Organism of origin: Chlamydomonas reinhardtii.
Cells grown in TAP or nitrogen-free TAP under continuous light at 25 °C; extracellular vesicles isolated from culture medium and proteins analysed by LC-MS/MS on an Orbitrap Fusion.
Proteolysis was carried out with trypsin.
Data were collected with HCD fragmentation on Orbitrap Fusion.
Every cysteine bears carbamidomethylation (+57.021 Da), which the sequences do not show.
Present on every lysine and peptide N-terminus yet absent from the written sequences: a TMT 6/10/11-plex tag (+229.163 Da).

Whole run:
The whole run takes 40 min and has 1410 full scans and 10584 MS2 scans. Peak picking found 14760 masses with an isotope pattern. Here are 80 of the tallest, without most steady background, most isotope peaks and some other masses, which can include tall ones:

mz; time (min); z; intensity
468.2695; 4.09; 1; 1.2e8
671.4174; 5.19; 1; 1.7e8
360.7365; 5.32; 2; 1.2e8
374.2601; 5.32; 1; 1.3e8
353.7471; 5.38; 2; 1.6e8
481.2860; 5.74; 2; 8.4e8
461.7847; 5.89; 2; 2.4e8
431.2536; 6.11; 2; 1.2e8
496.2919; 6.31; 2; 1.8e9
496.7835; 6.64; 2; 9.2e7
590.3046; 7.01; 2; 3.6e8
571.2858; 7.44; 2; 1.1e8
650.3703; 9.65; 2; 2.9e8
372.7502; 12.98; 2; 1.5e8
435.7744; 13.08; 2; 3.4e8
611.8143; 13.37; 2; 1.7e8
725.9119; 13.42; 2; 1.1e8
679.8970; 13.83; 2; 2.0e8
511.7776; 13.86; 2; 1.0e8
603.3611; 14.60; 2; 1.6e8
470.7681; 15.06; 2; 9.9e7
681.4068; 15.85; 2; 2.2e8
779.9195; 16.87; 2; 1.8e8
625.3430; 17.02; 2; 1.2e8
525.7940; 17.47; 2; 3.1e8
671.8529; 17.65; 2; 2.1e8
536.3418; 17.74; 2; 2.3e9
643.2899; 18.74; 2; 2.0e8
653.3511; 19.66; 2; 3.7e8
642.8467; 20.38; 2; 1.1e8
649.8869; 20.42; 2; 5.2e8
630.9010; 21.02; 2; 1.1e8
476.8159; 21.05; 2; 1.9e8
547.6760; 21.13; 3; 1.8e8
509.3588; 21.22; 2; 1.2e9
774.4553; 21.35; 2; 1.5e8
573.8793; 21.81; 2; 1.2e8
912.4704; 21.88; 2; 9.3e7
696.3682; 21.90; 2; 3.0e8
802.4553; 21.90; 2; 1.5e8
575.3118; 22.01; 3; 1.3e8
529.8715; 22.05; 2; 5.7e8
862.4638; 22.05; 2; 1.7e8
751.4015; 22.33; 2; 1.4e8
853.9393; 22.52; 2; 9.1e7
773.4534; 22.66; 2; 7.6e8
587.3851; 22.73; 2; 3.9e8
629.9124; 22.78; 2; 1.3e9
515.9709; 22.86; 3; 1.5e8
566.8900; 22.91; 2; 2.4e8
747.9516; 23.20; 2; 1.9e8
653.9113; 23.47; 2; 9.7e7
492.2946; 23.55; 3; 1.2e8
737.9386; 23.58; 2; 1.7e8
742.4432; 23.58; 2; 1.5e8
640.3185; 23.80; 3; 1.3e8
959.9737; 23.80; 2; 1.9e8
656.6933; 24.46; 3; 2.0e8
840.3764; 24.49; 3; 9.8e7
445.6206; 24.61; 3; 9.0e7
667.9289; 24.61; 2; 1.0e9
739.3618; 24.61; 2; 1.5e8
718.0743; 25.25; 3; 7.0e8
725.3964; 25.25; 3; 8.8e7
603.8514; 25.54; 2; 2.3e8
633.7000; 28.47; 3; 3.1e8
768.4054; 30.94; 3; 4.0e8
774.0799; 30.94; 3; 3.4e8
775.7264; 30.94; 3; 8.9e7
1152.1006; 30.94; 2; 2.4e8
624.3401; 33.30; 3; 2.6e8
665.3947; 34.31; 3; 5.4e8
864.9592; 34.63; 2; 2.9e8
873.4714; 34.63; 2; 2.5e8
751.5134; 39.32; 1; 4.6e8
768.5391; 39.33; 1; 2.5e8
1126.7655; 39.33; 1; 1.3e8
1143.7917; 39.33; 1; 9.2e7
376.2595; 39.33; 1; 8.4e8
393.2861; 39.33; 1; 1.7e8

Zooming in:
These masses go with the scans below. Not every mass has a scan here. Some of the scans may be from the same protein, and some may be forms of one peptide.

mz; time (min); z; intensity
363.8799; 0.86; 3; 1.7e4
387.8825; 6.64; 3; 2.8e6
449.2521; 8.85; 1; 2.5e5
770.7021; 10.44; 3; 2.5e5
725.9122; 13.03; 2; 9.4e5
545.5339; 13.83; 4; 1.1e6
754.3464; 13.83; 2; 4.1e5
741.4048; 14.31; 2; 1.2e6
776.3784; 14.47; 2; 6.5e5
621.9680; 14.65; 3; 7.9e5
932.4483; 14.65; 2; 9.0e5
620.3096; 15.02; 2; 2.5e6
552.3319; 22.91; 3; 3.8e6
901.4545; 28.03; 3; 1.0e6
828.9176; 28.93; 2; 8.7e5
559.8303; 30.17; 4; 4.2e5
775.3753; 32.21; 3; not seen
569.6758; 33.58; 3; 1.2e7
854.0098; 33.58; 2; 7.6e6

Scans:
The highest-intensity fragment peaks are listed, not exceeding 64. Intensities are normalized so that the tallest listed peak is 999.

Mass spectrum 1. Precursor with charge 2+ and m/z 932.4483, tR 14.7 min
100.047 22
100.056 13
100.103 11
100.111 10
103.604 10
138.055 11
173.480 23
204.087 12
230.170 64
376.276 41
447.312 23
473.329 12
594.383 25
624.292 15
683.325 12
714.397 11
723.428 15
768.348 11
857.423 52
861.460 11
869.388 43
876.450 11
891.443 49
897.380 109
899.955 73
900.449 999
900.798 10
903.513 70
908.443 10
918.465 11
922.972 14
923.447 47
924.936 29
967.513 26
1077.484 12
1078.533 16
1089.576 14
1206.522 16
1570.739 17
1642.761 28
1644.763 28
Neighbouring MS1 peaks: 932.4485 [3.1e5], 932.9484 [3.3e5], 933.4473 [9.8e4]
Interpretation: SGSM(+31.99)SGEPM(+15.99)EFAK
ID confidence: 0.85
Other candidates: n/a
Fragment matches:
ion	m/z
cleaved tag	230.170
y1	376.276
y2	447.312
y3	594.383
b4	624.292
y4	723.428
b6	768.348
a7	869.388
b7	897.380
prec-CH4SO++	900.449
y6-CH4SO	903.513
prec-H2O++	923.447
y6	967.513
y7-H2O	1078.533
y8-CH4SO	1089.576
b10-CH4SO	1206.522

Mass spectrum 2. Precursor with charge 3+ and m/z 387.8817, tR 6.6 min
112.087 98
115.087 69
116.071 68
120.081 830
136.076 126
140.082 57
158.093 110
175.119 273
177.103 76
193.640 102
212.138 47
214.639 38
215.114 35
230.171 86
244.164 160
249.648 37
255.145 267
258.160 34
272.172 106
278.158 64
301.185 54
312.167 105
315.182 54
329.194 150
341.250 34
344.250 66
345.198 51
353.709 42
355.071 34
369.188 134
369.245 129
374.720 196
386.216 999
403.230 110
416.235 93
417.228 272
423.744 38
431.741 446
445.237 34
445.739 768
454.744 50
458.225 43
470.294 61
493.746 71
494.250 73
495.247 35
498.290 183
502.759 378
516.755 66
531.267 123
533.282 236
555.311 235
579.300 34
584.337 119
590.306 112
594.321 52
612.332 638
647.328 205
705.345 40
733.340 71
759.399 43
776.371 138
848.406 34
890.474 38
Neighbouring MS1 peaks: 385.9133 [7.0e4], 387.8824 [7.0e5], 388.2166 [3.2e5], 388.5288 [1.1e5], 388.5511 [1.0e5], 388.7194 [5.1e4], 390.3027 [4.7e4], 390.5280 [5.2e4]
Interpretation: REGGFGGPR
ID confidence: 0.99
Other candidates: n/a
Fragment matches:
ion	m/z
immonium R-NH3	112.087
immonium F	120.081
y1-NH3	158.093
y1	175.119
b1++	193.640
cleaved tag	230.171
b2-NH3++	249.648
y2-NH3	255.145
b2++	258.160
y2	272.172
b3-NH3++	278.158
y3-NH3	312.167
b4++	315.182
y3	329.194
y4-NH3	369.188
y4	386.216
b6++	417.228
b7++	445.739
b2-NH3	498.290
y5	533.282
b3-NH3	555.311
y6	590.306
b4-NH3	612.332
y7	647.328
b5-NH3	759.399
y8	776.371
b7	890.474

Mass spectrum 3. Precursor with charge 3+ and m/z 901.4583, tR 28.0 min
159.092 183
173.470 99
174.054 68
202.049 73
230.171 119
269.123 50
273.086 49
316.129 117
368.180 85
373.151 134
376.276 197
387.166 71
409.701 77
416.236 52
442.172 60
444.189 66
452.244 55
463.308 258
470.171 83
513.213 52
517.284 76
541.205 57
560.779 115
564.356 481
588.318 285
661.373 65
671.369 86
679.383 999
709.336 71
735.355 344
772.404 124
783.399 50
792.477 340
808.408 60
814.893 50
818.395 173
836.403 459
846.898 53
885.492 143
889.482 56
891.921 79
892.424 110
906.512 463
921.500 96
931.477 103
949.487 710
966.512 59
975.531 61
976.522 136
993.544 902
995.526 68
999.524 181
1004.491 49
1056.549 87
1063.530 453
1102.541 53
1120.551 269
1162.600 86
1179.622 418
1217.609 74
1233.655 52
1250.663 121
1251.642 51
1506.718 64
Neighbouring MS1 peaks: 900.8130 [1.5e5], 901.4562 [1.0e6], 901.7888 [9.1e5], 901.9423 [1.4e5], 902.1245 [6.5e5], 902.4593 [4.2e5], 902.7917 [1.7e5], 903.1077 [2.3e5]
Interpretation: no peptide assigned

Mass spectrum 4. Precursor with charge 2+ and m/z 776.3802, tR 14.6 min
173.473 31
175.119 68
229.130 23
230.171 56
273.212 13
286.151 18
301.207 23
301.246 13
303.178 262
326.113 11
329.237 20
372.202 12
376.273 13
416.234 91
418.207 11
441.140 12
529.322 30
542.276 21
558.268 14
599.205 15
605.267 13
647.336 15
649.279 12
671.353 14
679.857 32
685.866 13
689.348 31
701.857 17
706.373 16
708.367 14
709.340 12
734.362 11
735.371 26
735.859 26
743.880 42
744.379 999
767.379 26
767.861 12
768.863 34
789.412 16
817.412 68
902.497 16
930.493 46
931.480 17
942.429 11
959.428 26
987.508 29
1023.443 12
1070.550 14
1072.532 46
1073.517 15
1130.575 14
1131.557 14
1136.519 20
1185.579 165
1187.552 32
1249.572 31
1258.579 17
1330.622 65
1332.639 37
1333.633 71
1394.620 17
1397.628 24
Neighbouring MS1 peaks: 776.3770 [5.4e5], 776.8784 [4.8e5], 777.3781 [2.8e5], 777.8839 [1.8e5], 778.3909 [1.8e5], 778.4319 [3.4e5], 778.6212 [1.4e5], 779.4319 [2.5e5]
Interpretation: ADICQLGM(+15.99)DQR
ID confidence: 0.99
Other candidates: n/a
Fragment matches:
ion	m/z
y1	175.119
cleaved tag	230.171
a1	273.212
y2-NH3	286.151
b1	301.207
y2	303.178
b2	416.234
y3	418.207
b3	529.322
b4	689.348
prec-CH4SO++	744.379
prec-H2O++	767.379
prec-NH3++	767.861
a5	789.412
b5	817.412
a6	902.497
b6	930.493
b7	987.508
y8	1023.443
b8-CH4SO	1070.550
y9	1136.519
b9-CH4SO	1185.579
y10-CH4SO	1187.552
b9	1249.572

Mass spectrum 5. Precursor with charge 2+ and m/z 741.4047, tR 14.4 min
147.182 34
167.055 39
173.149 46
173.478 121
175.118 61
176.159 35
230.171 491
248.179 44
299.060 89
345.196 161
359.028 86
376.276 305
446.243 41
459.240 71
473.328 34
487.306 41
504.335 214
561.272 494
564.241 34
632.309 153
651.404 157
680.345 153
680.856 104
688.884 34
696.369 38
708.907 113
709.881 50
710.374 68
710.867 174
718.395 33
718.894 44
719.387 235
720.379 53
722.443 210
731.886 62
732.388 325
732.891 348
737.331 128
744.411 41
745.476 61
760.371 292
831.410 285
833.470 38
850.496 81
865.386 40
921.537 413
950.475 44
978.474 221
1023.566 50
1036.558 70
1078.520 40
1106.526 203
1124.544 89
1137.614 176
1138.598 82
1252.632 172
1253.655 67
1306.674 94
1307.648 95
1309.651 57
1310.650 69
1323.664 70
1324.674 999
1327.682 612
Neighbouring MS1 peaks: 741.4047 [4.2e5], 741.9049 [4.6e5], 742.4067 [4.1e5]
Interpretation: DTDAQAFQK
ID confidence: 0.99
Other candidates: n/a
Fragment matches:
ion	m/z
cleaved tag	230.171
b1	345.196
y1	376.276
b2	446.243
y2-NH3	487.306
y2	504.335
b3	561.272
b4	632.309
y3	651.404
y4	722.443
prec-H2O++	732.388
prec-NH3++	732.891
b5	760.371
b6	831.410
y5-NH3	833.470
y5	850.496
y6	921.537
a7	950.475
b7	978.474
y7	1036.558
b8	1106.526
y8	1137.614

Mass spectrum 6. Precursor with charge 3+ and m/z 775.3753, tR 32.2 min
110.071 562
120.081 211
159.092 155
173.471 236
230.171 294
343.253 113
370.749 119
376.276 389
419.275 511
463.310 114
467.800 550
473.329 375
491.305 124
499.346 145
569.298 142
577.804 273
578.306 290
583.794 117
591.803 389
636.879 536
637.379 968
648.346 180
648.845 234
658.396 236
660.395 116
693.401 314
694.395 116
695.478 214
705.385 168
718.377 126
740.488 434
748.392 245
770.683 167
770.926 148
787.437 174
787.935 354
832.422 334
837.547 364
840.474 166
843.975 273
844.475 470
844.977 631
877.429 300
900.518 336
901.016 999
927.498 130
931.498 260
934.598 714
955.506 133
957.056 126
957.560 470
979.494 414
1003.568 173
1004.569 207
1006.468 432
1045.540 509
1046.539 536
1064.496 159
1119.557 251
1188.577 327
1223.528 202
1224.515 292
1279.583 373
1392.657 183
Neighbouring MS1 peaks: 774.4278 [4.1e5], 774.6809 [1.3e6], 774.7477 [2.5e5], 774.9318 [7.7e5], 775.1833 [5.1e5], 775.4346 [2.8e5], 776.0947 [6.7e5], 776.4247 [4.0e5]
Interpretation: NCLTNFWGM(+15.99)DFTTDK
ID confidence: 0.90
Other candidates: n/a
Fragment matches:
ion	m/z
immonium F	120.081
immonium W	159.092
cleaved tag	230.171
y1	376.276
y2	491.305
y4	693.401
b4	718.377
b5	832.422
y5	840.474
y6	955.506
b6	979.494
Apparently also in the isolation window: GCTSLEELCIPPPGLPK (3+, m/z 776.09): y2 473.329, y5 740.488, b5 748.392, y6 837.547, b6 877.429, y7 934.598, b8 1119.557

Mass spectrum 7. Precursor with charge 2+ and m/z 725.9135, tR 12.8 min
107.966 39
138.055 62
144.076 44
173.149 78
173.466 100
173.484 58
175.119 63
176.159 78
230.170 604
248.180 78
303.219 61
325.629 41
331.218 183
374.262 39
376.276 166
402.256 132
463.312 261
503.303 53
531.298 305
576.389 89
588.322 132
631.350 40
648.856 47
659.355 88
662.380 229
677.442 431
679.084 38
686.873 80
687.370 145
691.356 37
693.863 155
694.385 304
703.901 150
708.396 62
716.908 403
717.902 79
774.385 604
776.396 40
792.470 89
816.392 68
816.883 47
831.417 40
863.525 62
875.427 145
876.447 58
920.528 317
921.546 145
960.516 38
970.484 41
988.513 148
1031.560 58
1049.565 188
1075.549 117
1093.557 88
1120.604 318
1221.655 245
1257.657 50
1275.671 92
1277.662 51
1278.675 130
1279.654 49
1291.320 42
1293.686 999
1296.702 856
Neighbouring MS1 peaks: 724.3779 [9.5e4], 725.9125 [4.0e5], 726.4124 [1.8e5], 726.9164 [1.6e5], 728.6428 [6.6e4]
Interpretation: TAEGADTLSK
ID confidence: 0.99
Other candidates: n/a
Fragment matches:
ion	m/z
cleaved tag	230.170
a1	303.219
b1	331.218
a2	374.262
y1	376.276
b2	402.256
y2	463.312
a3	503.303
b3	531.298
y3	576.389
b4	588.322
b5	659.355
y4	677.442
prec-H2O++	716.908
b6	774.385
y5	792.470
b7	875.427
y7	920.528
a8	960.516
b8	988.513
y8-H2O	1031.560
y8	1049.565
b9	1075.549
y9	1120.604

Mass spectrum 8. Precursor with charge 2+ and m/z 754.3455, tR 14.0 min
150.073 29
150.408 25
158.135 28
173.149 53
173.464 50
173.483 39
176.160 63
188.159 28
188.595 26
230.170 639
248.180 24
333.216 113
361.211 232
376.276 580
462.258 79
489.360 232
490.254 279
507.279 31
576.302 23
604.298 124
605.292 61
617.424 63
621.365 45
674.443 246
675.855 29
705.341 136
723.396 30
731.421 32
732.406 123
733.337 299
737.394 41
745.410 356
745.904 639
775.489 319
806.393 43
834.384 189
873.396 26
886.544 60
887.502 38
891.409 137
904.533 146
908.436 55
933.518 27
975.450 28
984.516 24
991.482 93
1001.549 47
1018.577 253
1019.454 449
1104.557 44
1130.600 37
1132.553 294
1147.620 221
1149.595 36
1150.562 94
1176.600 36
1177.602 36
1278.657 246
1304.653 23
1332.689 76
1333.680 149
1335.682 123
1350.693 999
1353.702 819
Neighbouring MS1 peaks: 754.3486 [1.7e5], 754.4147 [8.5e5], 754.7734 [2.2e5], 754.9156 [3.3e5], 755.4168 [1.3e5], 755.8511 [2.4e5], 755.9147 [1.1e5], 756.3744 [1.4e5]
Interpretation: unknown
Some peaks fit a peptide that may have been co-isolated: MENETGQIK (2+, m/z 754.41): y1 376.276, y2 489.360, b2 490.254, b3 604.298, y4 674.443, b4 733.337, y5 775.489, b5 834.384, b6 891.409, y6 904.533, y7 1018.577, b8 1132.553, y8 1147.620

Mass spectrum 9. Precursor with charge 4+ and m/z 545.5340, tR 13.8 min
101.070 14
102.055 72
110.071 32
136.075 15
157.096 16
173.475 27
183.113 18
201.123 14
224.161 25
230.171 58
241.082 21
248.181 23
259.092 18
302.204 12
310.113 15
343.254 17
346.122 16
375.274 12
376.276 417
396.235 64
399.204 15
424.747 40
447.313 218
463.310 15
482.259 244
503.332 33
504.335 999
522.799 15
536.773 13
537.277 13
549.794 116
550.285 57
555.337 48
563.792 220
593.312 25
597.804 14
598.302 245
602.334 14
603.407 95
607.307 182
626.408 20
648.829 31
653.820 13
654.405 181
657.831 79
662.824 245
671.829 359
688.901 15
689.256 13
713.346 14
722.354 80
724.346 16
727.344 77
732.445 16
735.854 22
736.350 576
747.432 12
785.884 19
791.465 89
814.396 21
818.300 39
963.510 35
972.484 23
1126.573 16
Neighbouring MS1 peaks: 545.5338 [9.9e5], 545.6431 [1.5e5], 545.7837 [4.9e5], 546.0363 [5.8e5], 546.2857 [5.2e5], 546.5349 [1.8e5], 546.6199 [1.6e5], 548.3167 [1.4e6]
Interpretation: not identified

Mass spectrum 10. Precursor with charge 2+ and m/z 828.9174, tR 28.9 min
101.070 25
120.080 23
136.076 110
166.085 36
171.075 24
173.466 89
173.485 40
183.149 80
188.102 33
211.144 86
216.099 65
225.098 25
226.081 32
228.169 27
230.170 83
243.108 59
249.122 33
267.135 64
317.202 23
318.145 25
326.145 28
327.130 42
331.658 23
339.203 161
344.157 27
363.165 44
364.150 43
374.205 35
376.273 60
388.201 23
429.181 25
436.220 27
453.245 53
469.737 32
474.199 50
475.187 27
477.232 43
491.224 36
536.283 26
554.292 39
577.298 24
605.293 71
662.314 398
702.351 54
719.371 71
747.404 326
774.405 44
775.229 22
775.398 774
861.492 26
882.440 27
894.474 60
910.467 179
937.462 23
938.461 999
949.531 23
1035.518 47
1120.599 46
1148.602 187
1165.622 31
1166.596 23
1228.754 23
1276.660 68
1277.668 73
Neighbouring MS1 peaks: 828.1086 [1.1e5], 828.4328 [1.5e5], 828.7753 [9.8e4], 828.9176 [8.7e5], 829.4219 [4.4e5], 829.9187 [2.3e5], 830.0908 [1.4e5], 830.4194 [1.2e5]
Interpretation: SCQGIYPLQNTF
ID confidence: 0.99
Other candidates: n/a
Fragment matches:
ion	m/z
immonium Q	101.070
immonium F	120.080
immonium Y	136.076
y1	166.085
internal PL-CO	183.149
internal NT-CO	188.102
internal PL	211.144
internal NT	216.099
cleaved tag	230.170
internal QN	243.108
y2-H2O	249.122
y2	267.135
b1	317.202
internal QNT-H2O	326.145
internal PLQ	339.203
internal QNT	344.157
y3-H2O	363.165
y3-NH3	364.150
internal PLQN	453.245
b2	477.232
y4-H2O	491.224
internal PLQNT	554.292
a3	577.298
b3	605.293
b4	662.314
y6-NH3	702.351
y6	719.371
a5	747.404
b5	775.398
y7	882.440
a6	910.467
b6	938.461
b7	1035.518
a8	1120.599
b8	1148.602
b9	1276.660
b9 isotope	1277.668

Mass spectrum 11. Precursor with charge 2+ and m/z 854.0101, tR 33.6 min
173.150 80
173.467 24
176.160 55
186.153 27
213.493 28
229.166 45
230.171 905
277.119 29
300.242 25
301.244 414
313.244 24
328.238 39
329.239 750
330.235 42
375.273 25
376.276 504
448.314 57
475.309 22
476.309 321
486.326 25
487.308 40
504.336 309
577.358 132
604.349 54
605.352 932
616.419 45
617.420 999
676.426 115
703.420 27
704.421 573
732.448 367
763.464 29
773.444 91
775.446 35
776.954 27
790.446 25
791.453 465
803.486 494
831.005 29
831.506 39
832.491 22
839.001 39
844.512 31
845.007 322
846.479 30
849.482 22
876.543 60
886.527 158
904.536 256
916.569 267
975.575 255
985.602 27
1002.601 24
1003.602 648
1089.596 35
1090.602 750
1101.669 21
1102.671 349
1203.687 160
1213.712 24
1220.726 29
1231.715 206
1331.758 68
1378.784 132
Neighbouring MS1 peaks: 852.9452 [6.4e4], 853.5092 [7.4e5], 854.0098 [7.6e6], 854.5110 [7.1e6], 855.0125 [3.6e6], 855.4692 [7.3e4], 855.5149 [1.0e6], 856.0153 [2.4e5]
Interpretation: VFEVSLADLQK
ID confidence: 0.99
Other candidates: n/a
Fragment matches:
ion	m/z
cleaved tag	230.171
internal FE	277.119
a1	301.244
b1	329.239
y1	376.276
a2	448.314
b2	476.309
y2-H2O	486.326
y2-NH3	487.308
y2	504.336
a3	577.358
b3	605.352
y3	617.420
a4	676.426
b4	704.421
y4	732.448
b5-H2O	773.444
b5	791.453
y5	803.486
prec-H2O++	845.007
a6	876.543
b6-H2O	886.527
b6	904.536
y6	916.569
b7	975.575
y7	1003.602
b8	1090.602
y8	1102.671
b9	1203.687
y9-H2O	1213.712
y9	1231.715
y10	1378.784

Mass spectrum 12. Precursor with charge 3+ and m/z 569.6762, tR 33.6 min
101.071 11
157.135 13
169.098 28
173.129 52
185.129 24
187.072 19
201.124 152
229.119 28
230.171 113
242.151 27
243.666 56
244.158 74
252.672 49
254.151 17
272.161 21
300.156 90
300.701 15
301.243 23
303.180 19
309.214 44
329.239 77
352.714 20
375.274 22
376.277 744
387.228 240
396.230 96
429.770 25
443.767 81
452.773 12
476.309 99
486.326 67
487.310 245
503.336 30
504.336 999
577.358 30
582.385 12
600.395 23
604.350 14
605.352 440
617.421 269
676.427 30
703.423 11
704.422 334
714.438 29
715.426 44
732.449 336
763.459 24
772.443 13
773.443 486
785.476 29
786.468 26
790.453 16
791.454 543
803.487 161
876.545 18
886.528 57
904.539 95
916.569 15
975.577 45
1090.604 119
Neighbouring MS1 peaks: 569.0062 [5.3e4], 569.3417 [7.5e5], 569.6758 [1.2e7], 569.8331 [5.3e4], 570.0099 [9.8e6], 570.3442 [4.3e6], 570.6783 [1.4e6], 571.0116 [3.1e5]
Same neutral mass as scan 11, at another charge and at about the same time. Recurring here: scan 11's b7, b8, y1, y2, y3, y4, y5 and y6.
Interpretation: VFEVSLADLQK
ID confidence: 0.99
Other candidates: n/a
Fragment matches:
ion	m/z
immonium Q	101.071
internal LA-CO	157.135
internal SL-CO	173.129
internal LA	185.129
internal AD	187.072
internal SL	201.124
internal EV	229.119
cleaved tag	230.171
internal LQ	242.151
y2-NH3++	244.158
y2++	252.672
internal SLA-H2O	254.151
internal SLA	272.161
internal LAD	300.156
y3-NH3++	300.701
a1	301.243
y3++	309.214
b1	329.239
y1	376.277
b2	476.309
y2-H2O	486.326
y2-NH3	487.310
y2	504.336
a3	577.358
y3-NH3	600.395
b3	605.352
y3	617.421
a4	676.427
b4	704.422
y4-H2O	714.438
y4-NH3	715.426
y4	732.449
a5	763.459
b5-H2O	773.443
y5-H2O	785.476
b5	791.454
y5	803.487
a6	876.545
b6-H2O	886.528
b6	904.539
y6	916.569
b7	975.577
b8	1090.604

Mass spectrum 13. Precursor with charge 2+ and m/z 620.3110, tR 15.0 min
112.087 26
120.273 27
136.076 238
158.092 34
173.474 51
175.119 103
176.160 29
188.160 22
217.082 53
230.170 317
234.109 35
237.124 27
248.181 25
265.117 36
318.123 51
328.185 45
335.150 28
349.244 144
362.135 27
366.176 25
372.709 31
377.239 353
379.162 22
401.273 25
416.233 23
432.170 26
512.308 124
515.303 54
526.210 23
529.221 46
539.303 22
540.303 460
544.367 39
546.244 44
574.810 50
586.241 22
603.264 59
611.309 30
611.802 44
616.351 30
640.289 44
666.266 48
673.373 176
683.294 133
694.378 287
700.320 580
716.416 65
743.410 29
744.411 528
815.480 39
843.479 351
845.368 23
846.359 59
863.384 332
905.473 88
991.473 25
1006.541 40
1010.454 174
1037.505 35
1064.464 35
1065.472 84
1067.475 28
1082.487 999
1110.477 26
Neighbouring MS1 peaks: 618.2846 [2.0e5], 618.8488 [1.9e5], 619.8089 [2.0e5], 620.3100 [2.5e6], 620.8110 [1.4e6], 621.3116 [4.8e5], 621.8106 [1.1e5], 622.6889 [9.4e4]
Interpretation: FYPGPNCR
ID confidence: 0.99
Other candidates: n/a
Fragment matches:
ion	m/z
immonium R-NH3	112.087
immonium Y	136.076
y1-NH3	158.092
y1	175.119
cleaved tag	230.170
y2-NH3	318.123
y2	335.150
a1	349.244
internal PGPN	366.176
b1	377.239
y3-NH3	432.170
a2	512.308
internal PGPNC	526.210
y4-NH3	529.221
b2	540.303
y4	546.244
y5-NH3	586.241
y5	603.264
prec-H2O++	611.309
prec-NH3++	611.802
y6-NH3	683.294
b4	694.378
y6	700.320
y7-NH3	846.359
y7	863.384
b6	905.473

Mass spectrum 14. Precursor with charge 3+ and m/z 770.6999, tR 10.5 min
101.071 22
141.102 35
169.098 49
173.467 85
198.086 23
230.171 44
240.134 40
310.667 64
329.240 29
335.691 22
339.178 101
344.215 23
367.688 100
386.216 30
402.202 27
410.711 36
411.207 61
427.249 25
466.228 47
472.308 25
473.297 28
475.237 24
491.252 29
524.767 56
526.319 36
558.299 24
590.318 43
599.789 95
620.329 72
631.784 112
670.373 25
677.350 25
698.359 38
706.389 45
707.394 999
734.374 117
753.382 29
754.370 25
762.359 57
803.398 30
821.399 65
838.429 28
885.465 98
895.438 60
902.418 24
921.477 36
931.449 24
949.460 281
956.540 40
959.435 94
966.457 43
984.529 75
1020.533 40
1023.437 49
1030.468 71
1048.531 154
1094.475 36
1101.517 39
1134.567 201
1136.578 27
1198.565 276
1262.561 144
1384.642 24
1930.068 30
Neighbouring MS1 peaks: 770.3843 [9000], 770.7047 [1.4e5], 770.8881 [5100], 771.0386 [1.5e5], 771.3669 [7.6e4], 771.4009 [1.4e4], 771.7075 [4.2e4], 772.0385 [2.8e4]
Interpretation: VSGM(+15.99)GGSQVPAAGGMGM(+31.99)ATGGPR
ID confidence: 0.45
Other candidates: VSGM(+15.99)GGSQVPAAGGM(+31.99)GMATGGPR 0.45
Same sequence; the site is what is uncertain.
Fragment matches for the leading candidate:
ion	m/z
immonium Q	101.071
cleaved tag	230.171
internal PAA	240.134
b1	329.240
y4	386.216
b3	473.297
y6	558.299
b4	620.329
y14++	631.784
b6-CH4SO	670.373
b5	677.350
b6	734.374
b7-H2O	803.398
b7	821.399
b8-CH4SO	885.465
b8-H2O	931.449
b8	949.460
b9-CH4SO	984.529
a9	1020.533
y11	1023.437
b9	1048.531
y12	1094.475
y14	1262.561

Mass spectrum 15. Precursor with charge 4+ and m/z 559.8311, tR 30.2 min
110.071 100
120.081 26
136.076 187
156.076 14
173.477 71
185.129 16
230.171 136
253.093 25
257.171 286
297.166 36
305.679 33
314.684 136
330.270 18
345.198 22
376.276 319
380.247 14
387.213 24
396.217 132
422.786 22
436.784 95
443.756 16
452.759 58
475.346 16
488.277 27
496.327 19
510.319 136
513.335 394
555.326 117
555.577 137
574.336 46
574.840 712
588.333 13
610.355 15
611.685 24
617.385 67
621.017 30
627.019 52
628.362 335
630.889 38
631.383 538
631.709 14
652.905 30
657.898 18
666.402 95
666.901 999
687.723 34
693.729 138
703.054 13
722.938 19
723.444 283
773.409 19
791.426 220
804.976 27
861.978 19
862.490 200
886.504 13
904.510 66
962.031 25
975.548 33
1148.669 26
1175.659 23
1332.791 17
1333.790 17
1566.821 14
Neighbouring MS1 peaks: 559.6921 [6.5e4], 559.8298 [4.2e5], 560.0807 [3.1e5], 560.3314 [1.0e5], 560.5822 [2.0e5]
Interpretation: DKGLFEIALYDHK
ID confidence: 0.99
Other candidates: n/a
Fragment matches:
ion	m/z
immonium H	110.071
immonium F	120.081
immonium Y	136.076
internal IA	185.129
cleaved tag	230.171
internal DH	253.093
y2++	257.171
y3-H2O++	305.679
y3++	314.684
b1	345.198
y1	376.276
y4-H2O++	387.213
y4++	396.217
b4++	436.784
y5-H2O++	443.756
y5++	452.759
y6++	488.277
b5++	510.319
y2	513.335
prec-H2O++++	555.326
prec-NH3++++	555.577
b6++	574.840
y3-H2O	610.355
b12+++	621.017
y3	628.362
b7++	631.383
b8-H2O++	657.898
b8++	666.901
b9++	723.444
y4-H2O	773.409
y4	791.426
b10++	804.976
b11++	862.490
y5-H2O	886.504
y5	904.510
y6	975.548
b6	1148.669
b8	1332.791
b8 isotope	1333.790

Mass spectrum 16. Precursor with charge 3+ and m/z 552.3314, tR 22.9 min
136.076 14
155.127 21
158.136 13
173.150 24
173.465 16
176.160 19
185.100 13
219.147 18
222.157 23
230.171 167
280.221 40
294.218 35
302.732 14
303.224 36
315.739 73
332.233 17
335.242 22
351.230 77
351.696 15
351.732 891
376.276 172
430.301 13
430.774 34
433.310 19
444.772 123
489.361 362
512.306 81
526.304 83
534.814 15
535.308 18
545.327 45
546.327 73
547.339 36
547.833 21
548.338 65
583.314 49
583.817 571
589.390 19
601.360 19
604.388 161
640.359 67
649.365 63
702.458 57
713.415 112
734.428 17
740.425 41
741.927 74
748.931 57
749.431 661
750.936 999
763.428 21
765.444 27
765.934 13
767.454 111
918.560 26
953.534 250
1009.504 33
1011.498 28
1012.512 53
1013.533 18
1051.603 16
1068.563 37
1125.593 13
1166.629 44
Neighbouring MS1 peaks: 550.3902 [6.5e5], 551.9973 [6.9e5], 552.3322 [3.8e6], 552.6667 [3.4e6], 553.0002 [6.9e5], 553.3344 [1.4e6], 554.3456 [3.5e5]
Interpretation: KDWYDIK
ID confidence: 0.99
Other candidates: n/a
Fragment matches:
ion	m/z
immonium Y	136.076
cleaved tag	230.171
b1++	294.218
b2++	351.732
y1	376.276
b3++	444.772
y2	489.361
b4++	526.304
prec-H2O+++	546.327
b5++	583.817
y3	604.388
b6++	640.359
b2	702.458
y4	767.454
y5	953.534
b4	1051.603
y6	1068.563
b5	1166.629

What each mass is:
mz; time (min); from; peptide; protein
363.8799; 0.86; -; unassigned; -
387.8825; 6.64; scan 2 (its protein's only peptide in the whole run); REGGFGGPR; Plectin/eS10 N-terminal domain-containing protein (A8J4Q3) (rests on one peptide)
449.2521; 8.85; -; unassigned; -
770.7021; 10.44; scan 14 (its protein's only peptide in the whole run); VSGM(+15.99)GGSQVPAAGGMGM(+31.99)ATGGPR (site uncertain); Uncharacterized protein (A0A2K3DII5) (rests on one peptide)
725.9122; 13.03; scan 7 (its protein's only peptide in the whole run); TAEGADTLSK; Citrate synthase (A0A2K3DVJ7) (rests on one peptide)
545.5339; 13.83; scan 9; unassigned; -
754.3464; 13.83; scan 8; unassigned; -
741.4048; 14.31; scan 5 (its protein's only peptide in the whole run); DTDAQAFQK; histidine kinase (A0A2K3E007) (rests on one peptide)
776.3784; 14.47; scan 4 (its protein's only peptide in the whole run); ADICQLGM(+15.99)DQR; tyrosine--tRNA ligase (A0A2K3DVA7) (rests on one peptide)
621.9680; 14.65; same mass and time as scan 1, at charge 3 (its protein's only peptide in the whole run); SGSM(+31.99)SGEPM(+15.99)EFAK; VWFA domain-containing protein (A0A2K3DGS4) (rests on one peptide)
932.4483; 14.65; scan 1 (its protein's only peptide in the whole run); SGSM(+31.99)SGEPM(+15.99)EFAK; VWFA domain-containing protein (A0A2K3DGS4) (rests on one peptide)
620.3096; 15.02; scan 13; FYPGPNCR; C-type lectin domain-containing protein (A0A2K3D619)
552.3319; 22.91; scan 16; KDWYDIK; CHLREDRAFT_168484
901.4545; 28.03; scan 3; unassigned; -
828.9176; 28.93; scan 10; SCQGIYPLQNTF; CHLREDRAFT_168484
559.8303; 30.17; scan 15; DKGLFEIALYDHK; C-type lectin domain-containing protein (A0A2K3D619)
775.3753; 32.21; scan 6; NCLTNFWGM(+15.99)DFTTDK; CHLREDRAFT_168484
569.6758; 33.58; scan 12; VFEVSLADLQK; CHLREDRAFT_168484
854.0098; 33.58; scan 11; VFEVSLADLQK; CHLREDRAFT_168484

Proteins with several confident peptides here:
- Scans 6, 10, 11, 12 and 16: 4 peptides of Small ribosomal subunit protein eS1 (CHLREDRAFT_168484, A8HS48). These scans cover residues 27-33, 65-75, 95-109 and 200-211 of its 259 residues.
- Scans 13 and 15: 2 peptides of C-type lectin domain-containing protein (CHLRE_12g552300v5, A0A2K3D619). These scans cover residues 99-106 and 176-188 of its 701 residues.